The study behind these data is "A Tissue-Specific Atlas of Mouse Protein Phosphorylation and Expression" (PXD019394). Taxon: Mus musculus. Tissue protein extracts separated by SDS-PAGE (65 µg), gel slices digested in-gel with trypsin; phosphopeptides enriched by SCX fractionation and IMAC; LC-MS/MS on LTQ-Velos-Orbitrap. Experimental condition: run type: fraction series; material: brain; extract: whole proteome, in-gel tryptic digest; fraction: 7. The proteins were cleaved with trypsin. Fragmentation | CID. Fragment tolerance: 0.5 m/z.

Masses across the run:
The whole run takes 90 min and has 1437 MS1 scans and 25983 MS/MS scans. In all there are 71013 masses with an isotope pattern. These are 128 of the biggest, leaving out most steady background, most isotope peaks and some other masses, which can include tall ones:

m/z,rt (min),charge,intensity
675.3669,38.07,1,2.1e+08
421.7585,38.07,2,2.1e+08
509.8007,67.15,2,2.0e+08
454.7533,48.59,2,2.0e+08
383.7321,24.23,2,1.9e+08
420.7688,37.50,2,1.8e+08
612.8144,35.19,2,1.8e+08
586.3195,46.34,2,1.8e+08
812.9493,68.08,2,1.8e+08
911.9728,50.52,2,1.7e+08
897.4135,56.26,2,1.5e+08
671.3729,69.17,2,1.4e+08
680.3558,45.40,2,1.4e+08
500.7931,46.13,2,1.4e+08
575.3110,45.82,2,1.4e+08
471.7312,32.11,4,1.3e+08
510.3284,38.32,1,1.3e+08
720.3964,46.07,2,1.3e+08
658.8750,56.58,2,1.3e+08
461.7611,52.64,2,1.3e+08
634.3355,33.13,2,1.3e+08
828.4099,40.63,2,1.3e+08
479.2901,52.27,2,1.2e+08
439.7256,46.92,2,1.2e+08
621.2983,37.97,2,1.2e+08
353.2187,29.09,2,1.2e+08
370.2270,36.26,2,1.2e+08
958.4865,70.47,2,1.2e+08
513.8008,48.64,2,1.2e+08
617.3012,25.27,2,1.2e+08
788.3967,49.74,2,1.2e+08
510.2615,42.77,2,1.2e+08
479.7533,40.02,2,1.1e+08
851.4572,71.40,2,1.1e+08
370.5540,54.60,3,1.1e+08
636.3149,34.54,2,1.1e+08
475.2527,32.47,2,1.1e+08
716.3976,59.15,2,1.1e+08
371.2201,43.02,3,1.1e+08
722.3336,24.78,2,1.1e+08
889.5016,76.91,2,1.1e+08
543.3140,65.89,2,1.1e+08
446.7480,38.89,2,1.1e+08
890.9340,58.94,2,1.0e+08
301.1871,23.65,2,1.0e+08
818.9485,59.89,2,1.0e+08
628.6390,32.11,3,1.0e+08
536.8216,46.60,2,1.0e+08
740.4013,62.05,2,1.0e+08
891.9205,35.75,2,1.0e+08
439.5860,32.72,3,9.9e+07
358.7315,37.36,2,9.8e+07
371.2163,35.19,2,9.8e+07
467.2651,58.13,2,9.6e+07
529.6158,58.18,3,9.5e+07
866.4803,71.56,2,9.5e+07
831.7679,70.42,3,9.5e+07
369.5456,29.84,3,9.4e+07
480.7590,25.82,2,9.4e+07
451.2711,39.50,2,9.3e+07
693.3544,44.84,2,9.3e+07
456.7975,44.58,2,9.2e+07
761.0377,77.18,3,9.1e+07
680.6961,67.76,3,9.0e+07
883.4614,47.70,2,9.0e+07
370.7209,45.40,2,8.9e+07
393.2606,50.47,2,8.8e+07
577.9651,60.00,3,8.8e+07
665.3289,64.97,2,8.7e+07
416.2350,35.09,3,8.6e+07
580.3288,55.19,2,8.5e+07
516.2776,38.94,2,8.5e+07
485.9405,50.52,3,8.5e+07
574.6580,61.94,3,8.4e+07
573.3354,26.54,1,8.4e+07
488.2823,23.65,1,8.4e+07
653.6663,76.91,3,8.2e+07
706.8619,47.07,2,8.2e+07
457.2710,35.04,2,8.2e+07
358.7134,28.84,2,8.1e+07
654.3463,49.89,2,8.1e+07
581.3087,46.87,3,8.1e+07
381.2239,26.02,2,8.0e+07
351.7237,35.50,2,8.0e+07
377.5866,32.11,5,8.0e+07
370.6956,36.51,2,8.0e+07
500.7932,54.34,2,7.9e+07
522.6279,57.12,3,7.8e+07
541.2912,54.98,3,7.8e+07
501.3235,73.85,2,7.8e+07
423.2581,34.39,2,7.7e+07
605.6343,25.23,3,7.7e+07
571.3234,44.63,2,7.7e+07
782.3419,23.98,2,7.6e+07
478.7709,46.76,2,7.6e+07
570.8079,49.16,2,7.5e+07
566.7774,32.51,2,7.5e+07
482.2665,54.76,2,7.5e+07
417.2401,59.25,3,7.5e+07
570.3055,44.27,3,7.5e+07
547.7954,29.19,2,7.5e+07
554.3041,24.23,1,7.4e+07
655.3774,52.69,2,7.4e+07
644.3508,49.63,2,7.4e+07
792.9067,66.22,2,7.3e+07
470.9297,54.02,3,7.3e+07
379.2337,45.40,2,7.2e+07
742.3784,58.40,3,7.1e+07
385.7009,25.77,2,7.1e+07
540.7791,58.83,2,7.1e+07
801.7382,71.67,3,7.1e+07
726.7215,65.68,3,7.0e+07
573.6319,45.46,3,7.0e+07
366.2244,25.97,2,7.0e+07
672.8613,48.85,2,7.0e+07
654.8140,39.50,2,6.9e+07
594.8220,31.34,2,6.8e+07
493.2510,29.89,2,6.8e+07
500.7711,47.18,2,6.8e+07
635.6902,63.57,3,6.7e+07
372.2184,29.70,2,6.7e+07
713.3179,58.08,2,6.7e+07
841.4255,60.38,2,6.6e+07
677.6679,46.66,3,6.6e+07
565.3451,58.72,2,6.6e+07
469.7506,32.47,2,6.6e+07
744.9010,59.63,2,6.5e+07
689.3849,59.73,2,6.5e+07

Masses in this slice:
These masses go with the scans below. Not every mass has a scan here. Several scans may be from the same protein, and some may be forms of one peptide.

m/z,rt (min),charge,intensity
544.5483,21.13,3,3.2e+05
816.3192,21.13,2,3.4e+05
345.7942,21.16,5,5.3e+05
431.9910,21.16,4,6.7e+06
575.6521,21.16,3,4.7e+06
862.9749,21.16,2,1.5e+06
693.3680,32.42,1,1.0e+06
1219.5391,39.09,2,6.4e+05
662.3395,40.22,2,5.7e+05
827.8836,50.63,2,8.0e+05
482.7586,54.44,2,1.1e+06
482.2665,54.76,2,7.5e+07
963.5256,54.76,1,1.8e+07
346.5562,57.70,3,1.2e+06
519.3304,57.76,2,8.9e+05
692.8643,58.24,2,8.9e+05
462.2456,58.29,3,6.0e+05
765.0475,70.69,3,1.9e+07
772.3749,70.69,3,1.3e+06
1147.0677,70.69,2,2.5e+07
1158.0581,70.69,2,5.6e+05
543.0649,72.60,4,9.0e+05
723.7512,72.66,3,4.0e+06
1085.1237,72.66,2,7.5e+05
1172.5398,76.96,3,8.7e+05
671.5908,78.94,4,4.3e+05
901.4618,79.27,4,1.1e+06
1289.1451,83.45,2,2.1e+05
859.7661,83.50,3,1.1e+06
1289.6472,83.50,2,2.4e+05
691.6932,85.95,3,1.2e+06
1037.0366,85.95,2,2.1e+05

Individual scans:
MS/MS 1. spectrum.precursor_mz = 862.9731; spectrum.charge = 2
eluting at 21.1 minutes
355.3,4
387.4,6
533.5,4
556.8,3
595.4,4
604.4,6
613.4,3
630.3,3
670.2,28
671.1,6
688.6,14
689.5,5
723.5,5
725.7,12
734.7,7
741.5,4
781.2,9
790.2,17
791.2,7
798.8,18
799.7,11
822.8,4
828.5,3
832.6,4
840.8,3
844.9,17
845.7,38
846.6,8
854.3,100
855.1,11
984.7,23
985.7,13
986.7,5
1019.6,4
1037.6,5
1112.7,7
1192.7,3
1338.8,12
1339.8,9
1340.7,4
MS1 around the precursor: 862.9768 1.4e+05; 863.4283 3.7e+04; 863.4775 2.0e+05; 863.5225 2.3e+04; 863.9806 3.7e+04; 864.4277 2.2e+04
Assigned peaks: 688.6 is y6; 984.7 is y9 +PAK; 1112.7 is y10 +K; 556.8 is y10^2+; 1338.8 is y12 +PE; 670.2 is y12^2+; 734.7 is y13^2+ +E; 798.8 is y14^2+ +K; 387.4 is b3 +EKE; 613.4 is b5 +PE; 741.5 is b6 +K; 1037.6 is b9 +PAK; 595.4 is b5-H2O; 723.5 is b6-H2O; 1019.6 is b9-H2O; 781.2 is b14-H2O^2+; 725.7 is b13^2+ or y13-H2O^2+; 854.3 is parent-H2O^2+; 689.5 is y6 M+1; 985.7 is y9 M+1; 1339.8 is y12 M+1
Top candidate: EKEPEKPAKPLTTEK (confident)
Source protein: Stromal membrane-associated protein 1 (Smap1, Q91VZ6)

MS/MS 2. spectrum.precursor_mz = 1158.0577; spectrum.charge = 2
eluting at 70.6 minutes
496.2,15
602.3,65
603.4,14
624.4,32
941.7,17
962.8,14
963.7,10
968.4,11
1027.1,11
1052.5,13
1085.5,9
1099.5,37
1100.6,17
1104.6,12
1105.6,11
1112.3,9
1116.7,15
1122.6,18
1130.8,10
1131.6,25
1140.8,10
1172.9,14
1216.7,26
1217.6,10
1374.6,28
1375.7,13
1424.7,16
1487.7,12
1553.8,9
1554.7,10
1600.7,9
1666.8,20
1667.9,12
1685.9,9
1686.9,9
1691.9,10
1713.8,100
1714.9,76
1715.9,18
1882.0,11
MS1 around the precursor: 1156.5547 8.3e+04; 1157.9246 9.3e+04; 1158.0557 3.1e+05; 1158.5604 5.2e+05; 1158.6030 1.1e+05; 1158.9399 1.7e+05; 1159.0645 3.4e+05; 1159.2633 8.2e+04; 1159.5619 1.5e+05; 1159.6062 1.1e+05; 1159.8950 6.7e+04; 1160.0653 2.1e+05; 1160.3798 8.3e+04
Assigned peaks: 602.3 is y6; 941.7 is y9 +ILI; 1424.7 is y13; 1553.8 is y14 +E; 1666.8 is y15 +L; 1027.1 is y19^2+; 1374.6 is b12; 1487.7 is b13 +I; 1600.7 is b14 +L; 1713.8 is b15 +I; 1882.0 is b17 +PA; 1099.5 is y20-H2O^2+; 1685.9 is a15; 962.8 is y18^2+ or b9; 603.4 is y6 M+1; 1375.7 is b12 M+1; 1554.7 is y14 M+1; 1667.9 is y15 M+1; 1714.9 is b15 M+1
Top candidate: VYEGSILEADC(+57.02)DILIPAASEK plus a sodium ion in place of a proton (+21.982 Da), site not determined (probable)
Source protein: Glutamate dehydrogenase 1, mitochondrial (Glud1, P26443)

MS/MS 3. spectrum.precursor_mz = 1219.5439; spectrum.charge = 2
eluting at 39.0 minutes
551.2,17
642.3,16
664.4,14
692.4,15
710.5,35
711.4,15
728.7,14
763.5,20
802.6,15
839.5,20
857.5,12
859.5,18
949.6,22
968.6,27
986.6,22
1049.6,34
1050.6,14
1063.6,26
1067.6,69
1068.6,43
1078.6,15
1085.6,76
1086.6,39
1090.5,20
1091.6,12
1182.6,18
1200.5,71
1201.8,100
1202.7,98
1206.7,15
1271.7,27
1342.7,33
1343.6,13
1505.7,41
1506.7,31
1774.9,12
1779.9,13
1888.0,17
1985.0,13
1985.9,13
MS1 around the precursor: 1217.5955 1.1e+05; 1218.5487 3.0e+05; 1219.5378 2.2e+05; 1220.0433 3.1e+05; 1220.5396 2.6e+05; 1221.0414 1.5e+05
Assigned peaks: 551.2 is y4; 664.4 is y5 +I; 763.5 is y6 +V; 949.6 is y8 +SV; 1063.6 is y9 +N; 1200.5 is y10 +H; 1271.7 is y11 +A; 1342.7 is y12 +A; 1505.7 is y13 +Y; 1774.9 is b16; 1888.0 is b17 +I; 1182.6 is y10-H2O; 642.3 is b6-H2O; 1078.6 is b9-H2O; 1985.0 is b18-H2O; 1343.6 is y12 M+1; 1506.7 is y13 M+1
Top candidate: ESNSNQC(+71.04)VYAAHNSVVIDEC(+57.02)K (likely)
Source protein: Excitatory amino acid transporter 2 (Slc1a2, P43006), if the peptide is right

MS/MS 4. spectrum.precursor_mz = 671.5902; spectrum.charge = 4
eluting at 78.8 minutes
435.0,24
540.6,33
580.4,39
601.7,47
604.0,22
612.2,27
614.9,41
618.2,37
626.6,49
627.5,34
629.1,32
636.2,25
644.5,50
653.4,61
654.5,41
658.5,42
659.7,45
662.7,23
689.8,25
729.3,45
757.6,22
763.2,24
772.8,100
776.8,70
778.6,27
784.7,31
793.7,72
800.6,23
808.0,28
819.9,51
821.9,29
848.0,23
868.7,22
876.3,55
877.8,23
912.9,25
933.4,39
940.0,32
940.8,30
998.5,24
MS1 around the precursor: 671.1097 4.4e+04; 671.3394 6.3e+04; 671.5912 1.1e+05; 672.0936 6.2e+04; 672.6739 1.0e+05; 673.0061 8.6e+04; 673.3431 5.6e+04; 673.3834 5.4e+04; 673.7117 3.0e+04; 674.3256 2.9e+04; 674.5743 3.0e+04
Assigned peaks: 580.4 is y4; 778.6 is y6 +VV; 793.7 is y14^2+; 868.7 is b11; 435.0 is b11^2+; 662.7 is b16^2+; 540.6 is b14-H2O^2+; 998.5 is a13
Top candidate: EAAAAAAAAAVASAEPGNPLEAVVFEER with an M+1 precursor (possible); EAAAAAAAAAVASAEPGN(+0.98)PLEAVVFEER (unlikely)
Source protein: Tyrosine 3-monooxygenase (Th, P24529), if the peptide is right

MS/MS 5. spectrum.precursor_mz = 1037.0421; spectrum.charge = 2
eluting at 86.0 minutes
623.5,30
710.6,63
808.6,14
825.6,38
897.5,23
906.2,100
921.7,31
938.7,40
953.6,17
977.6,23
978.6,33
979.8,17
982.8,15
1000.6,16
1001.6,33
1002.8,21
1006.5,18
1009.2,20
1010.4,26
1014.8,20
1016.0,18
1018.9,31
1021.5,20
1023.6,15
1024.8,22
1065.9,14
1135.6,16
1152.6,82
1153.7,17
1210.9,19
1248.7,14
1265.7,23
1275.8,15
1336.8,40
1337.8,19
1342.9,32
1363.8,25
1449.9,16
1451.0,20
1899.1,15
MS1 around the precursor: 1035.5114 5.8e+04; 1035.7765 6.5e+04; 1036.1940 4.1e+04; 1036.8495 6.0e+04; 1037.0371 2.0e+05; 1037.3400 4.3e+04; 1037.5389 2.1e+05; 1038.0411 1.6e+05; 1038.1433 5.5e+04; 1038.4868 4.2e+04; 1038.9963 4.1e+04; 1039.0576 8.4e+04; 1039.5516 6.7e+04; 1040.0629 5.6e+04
Assigned peaks: 623.5 is y5; 710.6 is y6 +S; 825.6 is y7 +D; 938.7 is y8 +L; 1152.6 is y10 +DV; 1265.7 is y11 +I; 1336.8 is y12 +A; 1449.9 is y13 +L; 906.2 is y16^2+ +PYT; 808.6 is b7; 921.7 is b8 +I; 1135.6 is b10 +DV; 1248.7 is b11 +L; 1363.8 is b12 +D; 1451.0 is b13 +S; 1899.1 is b17; 1153.7 is y10 M+1; 1337.8 is y12 M+1
Top candidate: FDPYTLAIDVLDSPHTIR (probable)
Source protein: Tyrosine 3-monooxygenase (Th, P24529)

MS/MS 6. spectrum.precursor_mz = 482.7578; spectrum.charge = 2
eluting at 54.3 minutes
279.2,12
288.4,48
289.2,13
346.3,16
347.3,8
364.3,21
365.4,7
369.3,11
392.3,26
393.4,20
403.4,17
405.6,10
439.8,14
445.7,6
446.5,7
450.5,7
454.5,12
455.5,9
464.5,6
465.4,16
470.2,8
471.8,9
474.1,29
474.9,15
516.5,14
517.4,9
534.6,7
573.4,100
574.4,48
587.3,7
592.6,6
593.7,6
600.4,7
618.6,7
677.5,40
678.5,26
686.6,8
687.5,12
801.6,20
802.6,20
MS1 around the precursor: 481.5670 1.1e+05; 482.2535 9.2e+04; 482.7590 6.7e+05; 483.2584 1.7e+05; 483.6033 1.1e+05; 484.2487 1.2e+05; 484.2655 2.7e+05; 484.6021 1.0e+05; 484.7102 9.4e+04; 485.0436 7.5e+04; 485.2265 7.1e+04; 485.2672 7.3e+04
Assigned peaks: 288.4 is y2 +LR; 403.4 is y3 +D; 516.5 is y4 +L; 573.4 is y5 +G; 686.6 is y6 +L; 801.6 is y7 +N(+0.98); 279.2 is b2 +YN(+0.98); 392.3 is b3 +L; 677.5 is b6 +GLD; 364.3 is a3; 474.1 is parent-H2O^2+; 574.4 is y5 M+1
Top candidate: YN(+0.98)LGLDLR (confident)
Source protein: Glutamate dehydrogenase 1, mitochondrial (Glud1, P26443)

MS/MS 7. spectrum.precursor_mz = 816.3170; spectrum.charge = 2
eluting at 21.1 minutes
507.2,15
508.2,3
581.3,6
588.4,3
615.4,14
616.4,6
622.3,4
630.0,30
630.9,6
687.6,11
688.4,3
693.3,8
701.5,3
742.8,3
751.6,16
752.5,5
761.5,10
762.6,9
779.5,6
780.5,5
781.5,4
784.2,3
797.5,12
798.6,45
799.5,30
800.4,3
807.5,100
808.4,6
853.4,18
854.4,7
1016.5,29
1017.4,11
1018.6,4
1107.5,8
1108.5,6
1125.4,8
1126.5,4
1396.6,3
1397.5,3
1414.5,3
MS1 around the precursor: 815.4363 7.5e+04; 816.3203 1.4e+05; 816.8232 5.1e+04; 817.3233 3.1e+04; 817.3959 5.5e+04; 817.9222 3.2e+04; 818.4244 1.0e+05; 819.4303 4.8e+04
Assigned peaks: 507.2 is y4; 622.3 is y5 +D; 693.3 is y6 +A; 853.4 is y7 +C(+57.02); 1016.5 is y8 +Y; 630.0 is y10^2+ +NK; 687.6 is y11^2+ +D; 779.5 is b6; 1125.4 is b9 +C(+57.02)AD; 1414.5 is b11 +C(+57.02)E; 761.5 is b6-H2O; 1107.5 is b9-H2O; 1396.6 is b11-H2O; 1397.5 is b11-NH3; 588.4 is a5; 807.5 is parent-H2O^2+; 508.2 is y4 M+1; 854.4 is y7 M+1; 1017.4 is y8 M+1
Top candidate: EEDNKYC(+57.02)ADC(+57.02)EAK (confident)
Source protein: Stromal membrane-associated protein 1 (Smap1, Q91VZ6)

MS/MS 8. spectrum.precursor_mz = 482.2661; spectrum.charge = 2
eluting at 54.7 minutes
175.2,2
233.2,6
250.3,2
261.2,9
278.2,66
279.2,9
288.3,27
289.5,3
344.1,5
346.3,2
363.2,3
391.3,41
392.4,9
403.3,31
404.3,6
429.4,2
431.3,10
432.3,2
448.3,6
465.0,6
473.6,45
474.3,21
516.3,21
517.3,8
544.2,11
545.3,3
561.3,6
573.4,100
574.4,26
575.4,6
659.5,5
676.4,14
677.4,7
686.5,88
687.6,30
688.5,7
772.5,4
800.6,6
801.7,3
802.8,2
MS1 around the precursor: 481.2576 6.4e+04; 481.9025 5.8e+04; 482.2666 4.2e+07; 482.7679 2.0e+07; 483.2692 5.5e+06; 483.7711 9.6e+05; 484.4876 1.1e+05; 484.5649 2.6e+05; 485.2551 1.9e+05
Against scan 6, the neutral mass is about 0.98 Da lighter. Shared peaks include scan 6's y2, y3, y4, y5 and y6.
Assigned peaks: 175.2 is y1 +R; 288.3 is y2 +L; 403.3 is y3 +D; 516.3 is y4 +L; 573.4 is y5 +G; 686.5 is y6 +L; 800.6 is y7 +N; 278.2 is b2 +YN; 391.3 is b3 +L; 448.3 is b4 +G; 561.3 is b5 +L; 676.4 is b6 +D; 261.2 is b2-NH3; 431.3 is b4-NH3; 544.2 is b5-NH3; 659.5 is b6-NH3; 772.5 is b7-NH3; 363.2 is a3; 473.6 is parent-H2O^2+; 392.4 is b3 M+1; 404.3 is y3 M+1; 432.3 is b4-NH3 M+1; 517.3 is y4 M+1; 545.3 is b5-NH3 M+1; 574.4 is y5 M+1; 677.4 is b6 M+1; 687.6 is y6 M+1; 801.7 is y7 M+1
Top candidate: YNLGLDLR (confident)
Source protein: Glutamate dehydrogenase 1, mitochondrial (Glud1, P26443)

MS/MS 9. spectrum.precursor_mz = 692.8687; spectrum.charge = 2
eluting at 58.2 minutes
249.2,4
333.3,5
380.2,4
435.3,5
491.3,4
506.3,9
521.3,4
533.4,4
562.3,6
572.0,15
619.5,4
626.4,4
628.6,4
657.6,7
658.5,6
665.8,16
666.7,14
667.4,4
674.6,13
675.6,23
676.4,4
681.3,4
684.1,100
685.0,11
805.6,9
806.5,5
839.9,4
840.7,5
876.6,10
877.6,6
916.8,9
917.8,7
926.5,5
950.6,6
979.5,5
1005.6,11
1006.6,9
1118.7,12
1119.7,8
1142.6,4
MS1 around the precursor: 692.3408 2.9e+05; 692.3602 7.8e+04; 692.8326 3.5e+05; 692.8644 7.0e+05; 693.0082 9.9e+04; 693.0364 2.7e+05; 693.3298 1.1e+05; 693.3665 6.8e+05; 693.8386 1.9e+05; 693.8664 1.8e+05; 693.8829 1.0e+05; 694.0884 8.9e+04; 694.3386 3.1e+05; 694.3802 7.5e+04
Assigned peaks: 805.6 is y6; 876.6 is y7 +A; 1005.6 is y8 +E; 1118.7 is y9 +L; 628.6 is y10^2+ +H; 380.2 is b3 +EHL; 619.5 is y10-H2O^2+; 249.2 is b2-H2O; 491.3 is b4-H2O; 562.3 is b5-H2O; 950.6 is b8-H2O; 684.1 is parent-H2O^2+; 806.5 is y6 M+1; 877.6 is y7 M+1; 1006.6 is y8 M+1; 1119.7 is y9 M+1
Top candidate: EHLEAFQLLER (probable)
Source protein: Tyrosine 3-monooxygenase (Th, P24529)

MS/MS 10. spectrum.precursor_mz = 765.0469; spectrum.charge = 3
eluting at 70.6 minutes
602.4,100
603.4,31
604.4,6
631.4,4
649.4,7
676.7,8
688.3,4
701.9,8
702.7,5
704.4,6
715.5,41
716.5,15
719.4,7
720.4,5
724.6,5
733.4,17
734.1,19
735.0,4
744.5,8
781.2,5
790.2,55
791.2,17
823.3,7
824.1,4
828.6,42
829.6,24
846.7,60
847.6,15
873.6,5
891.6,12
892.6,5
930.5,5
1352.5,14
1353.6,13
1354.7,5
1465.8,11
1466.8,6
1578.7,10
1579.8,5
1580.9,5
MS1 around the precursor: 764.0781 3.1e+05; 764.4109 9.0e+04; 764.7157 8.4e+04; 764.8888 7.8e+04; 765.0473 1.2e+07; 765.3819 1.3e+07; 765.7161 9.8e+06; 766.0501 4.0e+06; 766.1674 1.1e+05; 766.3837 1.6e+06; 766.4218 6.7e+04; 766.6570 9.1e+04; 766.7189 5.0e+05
Compared with scan 2, this peptide measures about 21.98 Da lighter. Shared peaks include that scan's y6. Shifted by that mass: scan 2's b12 to 1352.5, b13 to 1465.8, b14 to 1578.7.
Assigned peaks: 602.4 is y6; 715.5 is y7 +I; 828.6 is y8 +L; 701.9 is y13^2+; 823.3 is y15^2+ +LE; 649.4 is b6; 891.6 is b8 +LE; 1352.5 is b12; 676.7 is b12^2+; 1465.8 is b13 +I; 733.4 is b13^2+; 1578.7 is b14 +L; 790.2 is b14^2+; 846.7 is b15^2+ +I; 930.5 is b17^2+ +PA; 631.4 is b6-H2O; 744.5 is b7-H2O; 873.6 is b8-H2O; 724.6 is b13-H2O^2+; 603.4 is y6 M+1; 716.5 is y7 M+1; 829.6 is y8 M+1; 892.6 is b8 M+1; 1353.6 is b12 M+1; 1466.8 is b13 M+1; 1579.8 is b14 M+1
Top candidate: VYEGSILEADC(+57.02)DILIPAASEK (probable)
Source protein: Glutamate dehydrogenase 1, mitochondrial (Glud1, P26443)

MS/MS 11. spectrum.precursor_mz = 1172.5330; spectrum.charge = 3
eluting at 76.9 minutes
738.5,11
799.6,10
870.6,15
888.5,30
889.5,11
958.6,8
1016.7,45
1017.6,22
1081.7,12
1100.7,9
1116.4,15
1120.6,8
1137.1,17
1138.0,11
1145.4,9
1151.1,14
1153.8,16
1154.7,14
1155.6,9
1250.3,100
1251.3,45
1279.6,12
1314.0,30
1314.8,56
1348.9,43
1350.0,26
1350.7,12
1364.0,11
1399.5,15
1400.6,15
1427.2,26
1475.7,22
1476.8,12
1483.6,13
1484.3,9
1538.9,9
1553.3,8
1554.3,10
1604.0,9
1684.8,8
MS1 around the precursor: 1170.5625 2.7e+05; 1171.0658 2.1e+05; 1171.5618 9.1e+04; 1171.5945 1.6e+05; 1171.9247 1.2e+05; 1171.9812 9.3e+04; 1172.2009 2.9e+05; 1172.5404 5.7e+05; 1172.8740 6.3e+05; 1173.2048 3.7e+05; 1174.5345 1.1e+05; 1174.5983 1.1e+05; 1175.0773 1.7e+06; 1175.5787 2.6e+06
Assigned peaks: 870.6 is y8; 1116.4 is y10 +FV; 1279.6 is y11 +Y; 1475.7 is y13 +PV; 738.5 is y13^2+; 1604.0 is y14 +Q; 1250.3 is y21^2+; 1314.0 is y22^2+ +Q; 1364.0 is y23^2+ +V; 1399.5 is y24^2+ +A; 888.5 is b9; 1016.7 is b10 +Q; 1684.8 is b30^2+; 889.5 is b9 M+1; 1017.6 is b10 M+1; 1476.8 is y13 M+1
Top candidate: AFDPDTAAVQPYQDQTYQPVYFVSESFSDAK with an M+1 precursor (unlikely); AFDPDTAAVQPYQDQ(+0.98)TYQPVYFVSESFSDAK (unlikely); AFDPDTAAVQPYQ(+0.98)DQTYQPVYFVSESFSDAK (unlikely); AFDPDTAAVQPYQDQTYQ(+0.98)PVYFVSESFSDAK (unlikely)
Source protein: Tyrosine 3-monooxygenase (Th, P24529), if the peptide is right

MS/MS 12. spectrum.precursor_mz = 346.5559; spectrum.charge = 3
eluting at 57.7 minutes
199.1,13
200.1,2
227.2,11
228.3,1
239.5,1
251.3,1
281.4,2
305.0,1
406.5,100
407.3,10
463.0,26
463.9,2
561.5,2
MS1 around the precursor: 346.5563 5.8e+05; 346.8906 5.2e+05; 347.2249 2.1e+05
Assigned peaks: 561.5 is y5; 406.5 is y7^2+ +IH; 463.0 is y8^2+ +L; 227.2 is b2 +LL; 199.1 is a2
Top candidate: LLIHMGLLK (confident)
Source protein: Ran GTPase-activating protein 1 (Rangap1, P46061)

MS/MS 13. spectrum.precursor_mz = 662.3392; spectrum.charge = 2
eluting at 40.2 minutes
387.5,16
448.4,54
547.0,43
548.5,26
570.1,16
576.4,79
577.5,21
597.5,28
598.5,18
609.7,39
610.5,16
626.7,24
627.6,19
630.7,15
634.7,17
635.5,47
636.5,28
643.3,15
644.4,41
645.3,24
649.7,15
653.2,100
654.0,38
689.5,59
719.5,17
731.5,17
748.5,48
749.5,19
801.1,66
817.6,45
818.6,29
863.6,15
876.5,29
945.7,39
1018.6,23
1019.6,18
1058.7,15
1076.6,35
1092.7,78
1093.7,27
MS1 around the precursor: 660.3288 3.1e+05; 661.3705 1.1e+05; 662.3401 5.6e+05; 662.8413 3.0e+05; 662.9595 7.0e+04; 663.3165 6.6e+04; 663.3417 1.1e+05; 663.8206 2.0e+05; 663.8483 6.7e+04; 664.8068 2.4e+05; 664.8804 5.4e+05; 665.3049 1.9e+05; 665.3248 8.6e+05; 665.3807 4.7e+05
Assigned peaks: 448.4 is y4; 576.4 is y5 +Q; 689.5 is y6 +I; 817.6 is y7 +Q; 945.7 is y8 +Q; 1092.7 is y9 +F; 547.0 is y9^2+; 635.5 is b5; 748.5 is b6 +I; 876.5 is b7 +Q; 1076.6 is b9 +TV; 731.5 is b6-NH3; 1058.7 is b9-H2O; 653.2 is parent-H2O^2+; 577.5 is y5 M+1; 749.5 is b6 M+1; 818.6 is y7 M+1; 1093.7 is y9 M+1
Top candidate: AC(+57.02)FQQIQTVTK (confident)
Source protein: Excitatory amino acid transporter 2 (Slc1a2, P43006)

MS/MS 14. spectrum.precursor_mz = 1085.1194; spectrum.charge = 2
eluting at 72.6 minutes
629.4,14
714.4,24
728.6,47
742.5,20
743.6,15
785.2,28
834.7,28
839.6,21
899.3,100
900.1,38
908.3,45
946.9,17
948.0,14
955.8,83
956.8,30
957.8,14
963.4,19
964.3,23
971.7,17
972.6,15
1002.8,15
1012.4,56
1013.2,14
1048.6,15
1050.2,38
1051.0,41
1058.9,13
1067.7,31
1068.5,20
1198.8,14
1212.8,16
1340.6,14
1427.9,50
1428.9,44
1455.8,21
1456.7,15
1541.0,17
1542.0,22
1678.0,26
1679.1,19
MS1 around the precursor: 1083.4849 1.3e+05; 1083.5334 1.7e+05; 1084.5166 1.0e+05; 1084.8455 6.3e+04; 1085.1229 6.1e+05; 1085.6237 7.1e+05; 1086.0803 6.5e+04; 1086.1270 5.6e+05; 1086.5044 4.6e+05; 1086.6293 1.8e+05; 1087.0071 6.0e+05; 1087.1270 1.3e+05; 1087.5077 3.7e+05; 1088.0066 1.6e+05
Assigned peaks: 1198.8 is y10; 1427.9 is y12 +TQ; 1541.0 is y13 +I; 1678.0 is y14 +H; 839.6 is y14^2+; 908.3 is y15^2+ +H; 629.4 is b5; 742.5 is b6 +I; 971.7 is b8 +TQ; 1212.8 is b10 +QL; 1455.8 is b12 +QD; 728.6 is b12^2+; 785.2 is b13^2+ +I; 834.7 is b14^2+ +V; 955.8 is b16^2+ +EI; 1012.4 is b17^2+ +L; 899.3 is b15^2+ or y15-H2O^2+; 1428.9 is y12 M+1; 1456.7 is b12 M+1; 1679.1 is y14 M+1
Top candidate: LLQHHITQQLQDIVEILK (confident)
Source protein: Protein phosphatase 1H (Ppm1h, Q3UYC0)

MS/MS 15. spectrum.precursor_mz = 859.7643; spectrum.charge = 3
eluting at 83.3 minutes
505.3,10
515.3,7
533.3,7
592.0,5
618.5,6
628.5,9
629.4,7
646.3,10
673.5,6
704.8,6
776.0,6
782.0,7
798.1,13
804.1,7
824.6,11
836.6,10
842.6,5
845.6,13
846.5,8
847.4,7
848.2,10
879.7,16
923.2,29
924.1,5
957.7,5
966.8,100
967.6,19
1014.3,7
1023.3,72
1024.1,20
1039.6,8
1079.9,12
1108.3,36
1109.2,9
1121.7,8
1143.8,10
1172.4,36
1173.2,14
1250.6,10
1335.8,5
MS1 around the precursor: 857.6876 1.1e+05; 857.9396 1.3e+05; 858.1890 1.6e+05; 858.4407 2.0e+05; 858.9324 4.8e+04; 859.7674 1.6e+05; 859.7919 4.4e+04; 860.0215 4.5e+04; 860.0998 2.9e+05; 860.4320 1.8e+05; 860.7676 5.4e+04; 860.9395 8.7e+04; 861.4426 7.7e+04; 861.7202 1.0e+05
Assigned peaks: 845.6 is y7; 592.0 is y10^2+ +HSL; 704.8 is y12^2+ +LL; 798.1 is y14^2+ +GE; 879.7 is y15^2+ +Y; 923.2 is y16^2+ +S; 966.8 is y17^2+ +S; 1023.3 is y18^2+ +L; 1079.9 is y19^2+ +L; 1108.3 is y20^2+ +G; 1172.4 is y22^2+ +GA; 782.0 is y22^3+; 533.3 is b6; 646.3 is b7 +L; 1039.6 is b20^2+; 515.3 is b6-H2O; 628.5 is b7-H2O; 505.3 is a6; 1143.8 is y21^2+ or b22-H2O^2+; 846.5 is y7 M+1
Top candidate: AYGAGLLSSYGELLHSLSEEPEVR (confident)
Source protein: Tyrosine 3-monooxygenase (Th, P24529)

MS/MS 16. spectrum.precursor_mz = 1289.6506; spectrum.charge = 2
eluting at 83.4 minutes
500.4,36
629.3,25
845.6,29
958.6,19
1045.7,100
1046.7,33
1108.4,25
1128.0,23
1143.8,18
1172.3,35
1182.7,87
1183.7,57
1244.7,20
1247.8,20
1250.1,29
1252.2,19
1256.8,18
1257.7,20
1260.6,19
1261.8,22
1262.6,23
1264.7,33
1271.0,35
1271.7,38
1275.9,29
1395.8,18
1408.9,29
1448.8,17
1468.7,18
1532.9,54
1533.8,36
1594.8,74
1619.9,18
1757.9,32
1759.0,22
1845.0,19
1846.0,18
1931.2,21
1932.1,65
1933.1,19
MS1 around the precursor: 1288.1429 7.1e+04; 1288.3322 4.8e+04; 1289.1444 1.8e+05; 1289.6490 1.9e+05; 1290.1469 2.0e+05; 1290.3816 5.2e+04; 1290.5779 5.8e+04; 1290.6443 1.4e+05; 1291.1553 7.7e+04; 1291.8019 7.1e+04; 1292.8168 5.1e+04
Assigned peaks: 500.4 is y4; 629.3 is y5 +E; 845.6 is y7 +SE; 958.6 is y8 +L; 1045.7 is y9 +S; 1182.7 is y10 +H; 1408.9 is y12 +LL; 1594.8 is y14 +GE; 1757.9 is y15 +Y; 1845.0 is y16 +S; 1932.1 is y17 +S; 1108.4 is y20^2+ +GLL; 1172.3 is y22^2+ +GA; 1395.8 is b14; 1532.9 is b15 +H; 1619.9 is b16 +S; 1244.7 is y23-H2O^2+; 1264.7 is b13-H2O; 1931.2 is b19-H2O; 1143.8 is y21^2+ or b22-H2O^2+; 1046.7 is y9 M+1; 1183.7 is y10 M+1; 1533.8 is b15 M+1; 1759.0 is y15 M+1; 1846.0 is y16 M+1; 1933.1 is y17 M+1
Top candidate: AYGAGLLSSYGELLHSLSEEPEVR with an M+1 precursor (confident)
Source protein: Tyrosine 3-monooxygenase (Th, P24529)

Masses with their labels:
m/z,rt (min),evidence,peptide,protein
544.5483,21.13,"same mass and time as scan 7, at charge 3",EEDNKYC(+57.02)ADC(+57.02)EAK,Smap1
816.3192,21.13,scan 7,EEDNKYC(+57.02)ADC(+57.02)EAK,Smap1
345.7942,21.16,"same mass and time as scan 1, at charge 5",EKEPEKPAKPLTTEK,Smap1
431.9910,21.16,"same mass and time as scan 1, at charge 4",EKEPEKPAKPLTTEK,Smap1
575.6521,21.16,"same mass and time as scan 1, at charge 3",EKEPEKPAKPLTTEK,Smap1
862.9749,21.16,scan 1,EKEPEKPAKPLTTEK,Smap1
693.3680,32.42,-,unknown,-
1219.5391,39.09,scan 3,ESNSNQC(+71.04)VYAAHNSVVIDEC(+57.02)K (uncertain),"Slc1a2, if the peptide is right"
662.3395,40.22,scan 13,AC(+57.02)FQQIQTVTK,Slc1a2
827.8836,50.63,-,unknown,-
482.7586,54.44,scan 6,YN(+0.98)LGLDLR,Glud1
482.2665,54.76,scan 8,YNLGLDLR,Glud1
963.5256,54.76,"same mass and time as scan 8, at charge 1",YNLGLDLR,Glud1
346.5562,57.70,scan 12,LLIHMGLLK,Rangap1
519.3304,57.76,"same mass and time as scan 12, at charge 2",LLIHMGLLK,Rangap1
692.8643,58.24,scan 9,EHLEAFQLLER,Th
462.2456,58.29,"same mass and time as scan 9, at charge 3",EHLEAFQLLER,Th
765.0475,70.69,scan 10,VYEGSILEADC(+57.02)DILIPAASEK,Glud1
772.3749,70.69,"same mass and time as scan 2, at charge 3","VYEGSILEADC(+57.02)DILIPAASEK and a sodium ion in place of a proton (+21.982 Da), position not fixed by the fragments",Glud1
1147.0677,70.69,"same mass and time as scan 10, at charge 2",VYEGSILEADC(+57.02)DILIPAASEK,Glud1
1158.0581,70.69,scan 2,VYEGSILEADC(+57.02)DILIPAASEK + a sodium ion in place of a proton (+21.982 Da) (site open),Glud1
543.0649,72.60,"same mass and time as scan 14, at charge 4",LLQHHITQQLQDIVEILK,Ppm1h
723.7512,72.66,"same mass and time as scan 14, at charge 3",LLQHHITQQLQDIVEILK,Ppm1h
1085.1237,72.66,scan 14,LLQHHITQQLQDIVEILK,Ppm1h
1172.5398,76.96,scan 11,AFDPDTAAVQPYQDQTYQPVYFVSESFSDAK with an M+1 precursor (only a guess),"Th, if the peptide is right"
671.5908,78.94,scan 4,EAAAAAAAAAVASAEPGNPLEAVVFEER with an M+1 precursor (only a guess),"Th, if the peptide is right"
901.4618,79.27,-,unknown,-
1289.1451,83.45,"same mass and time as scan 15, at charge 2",AYGAGLLSSYGELLHSLSEEPEVR,Th
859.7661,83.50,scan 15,AYGAGLLSSYGELLHSLSEEPEVR,Th
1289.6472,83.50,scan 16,AYGAGLLSSYGELLHSLSEEPEVR with an M+1 precursor,Th
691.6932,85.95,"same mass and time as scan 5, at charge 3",FDPYTLAIDVLDSPHTIR,Th
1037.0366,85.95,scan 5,FDPYTLAIDVLDSPHTIR,Th

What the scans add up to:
- Scans 1 and 7: 2 peptides of Stromal membrane-associated protein 1 (Smap1, Q91VZ6). These scans cover residues 27-39 and 151-165 of its 440 residues.
- Scans 2, 6, 8 and 10: 2 peptides of Glutamate dehydrogenase 1, mitochondrial (Glud1, P26443). These scans cover residues 366-386 and 528-535 of its 558 residues.
- Scans 5, 9, 15 and 16: 3 peptides of Tyrosine 3-monooxygenase (Th, P24529). These scans cover residues 251-261, 388-411 and 460-477 of its 498 residues. Scans 4 and 11 may belong here too.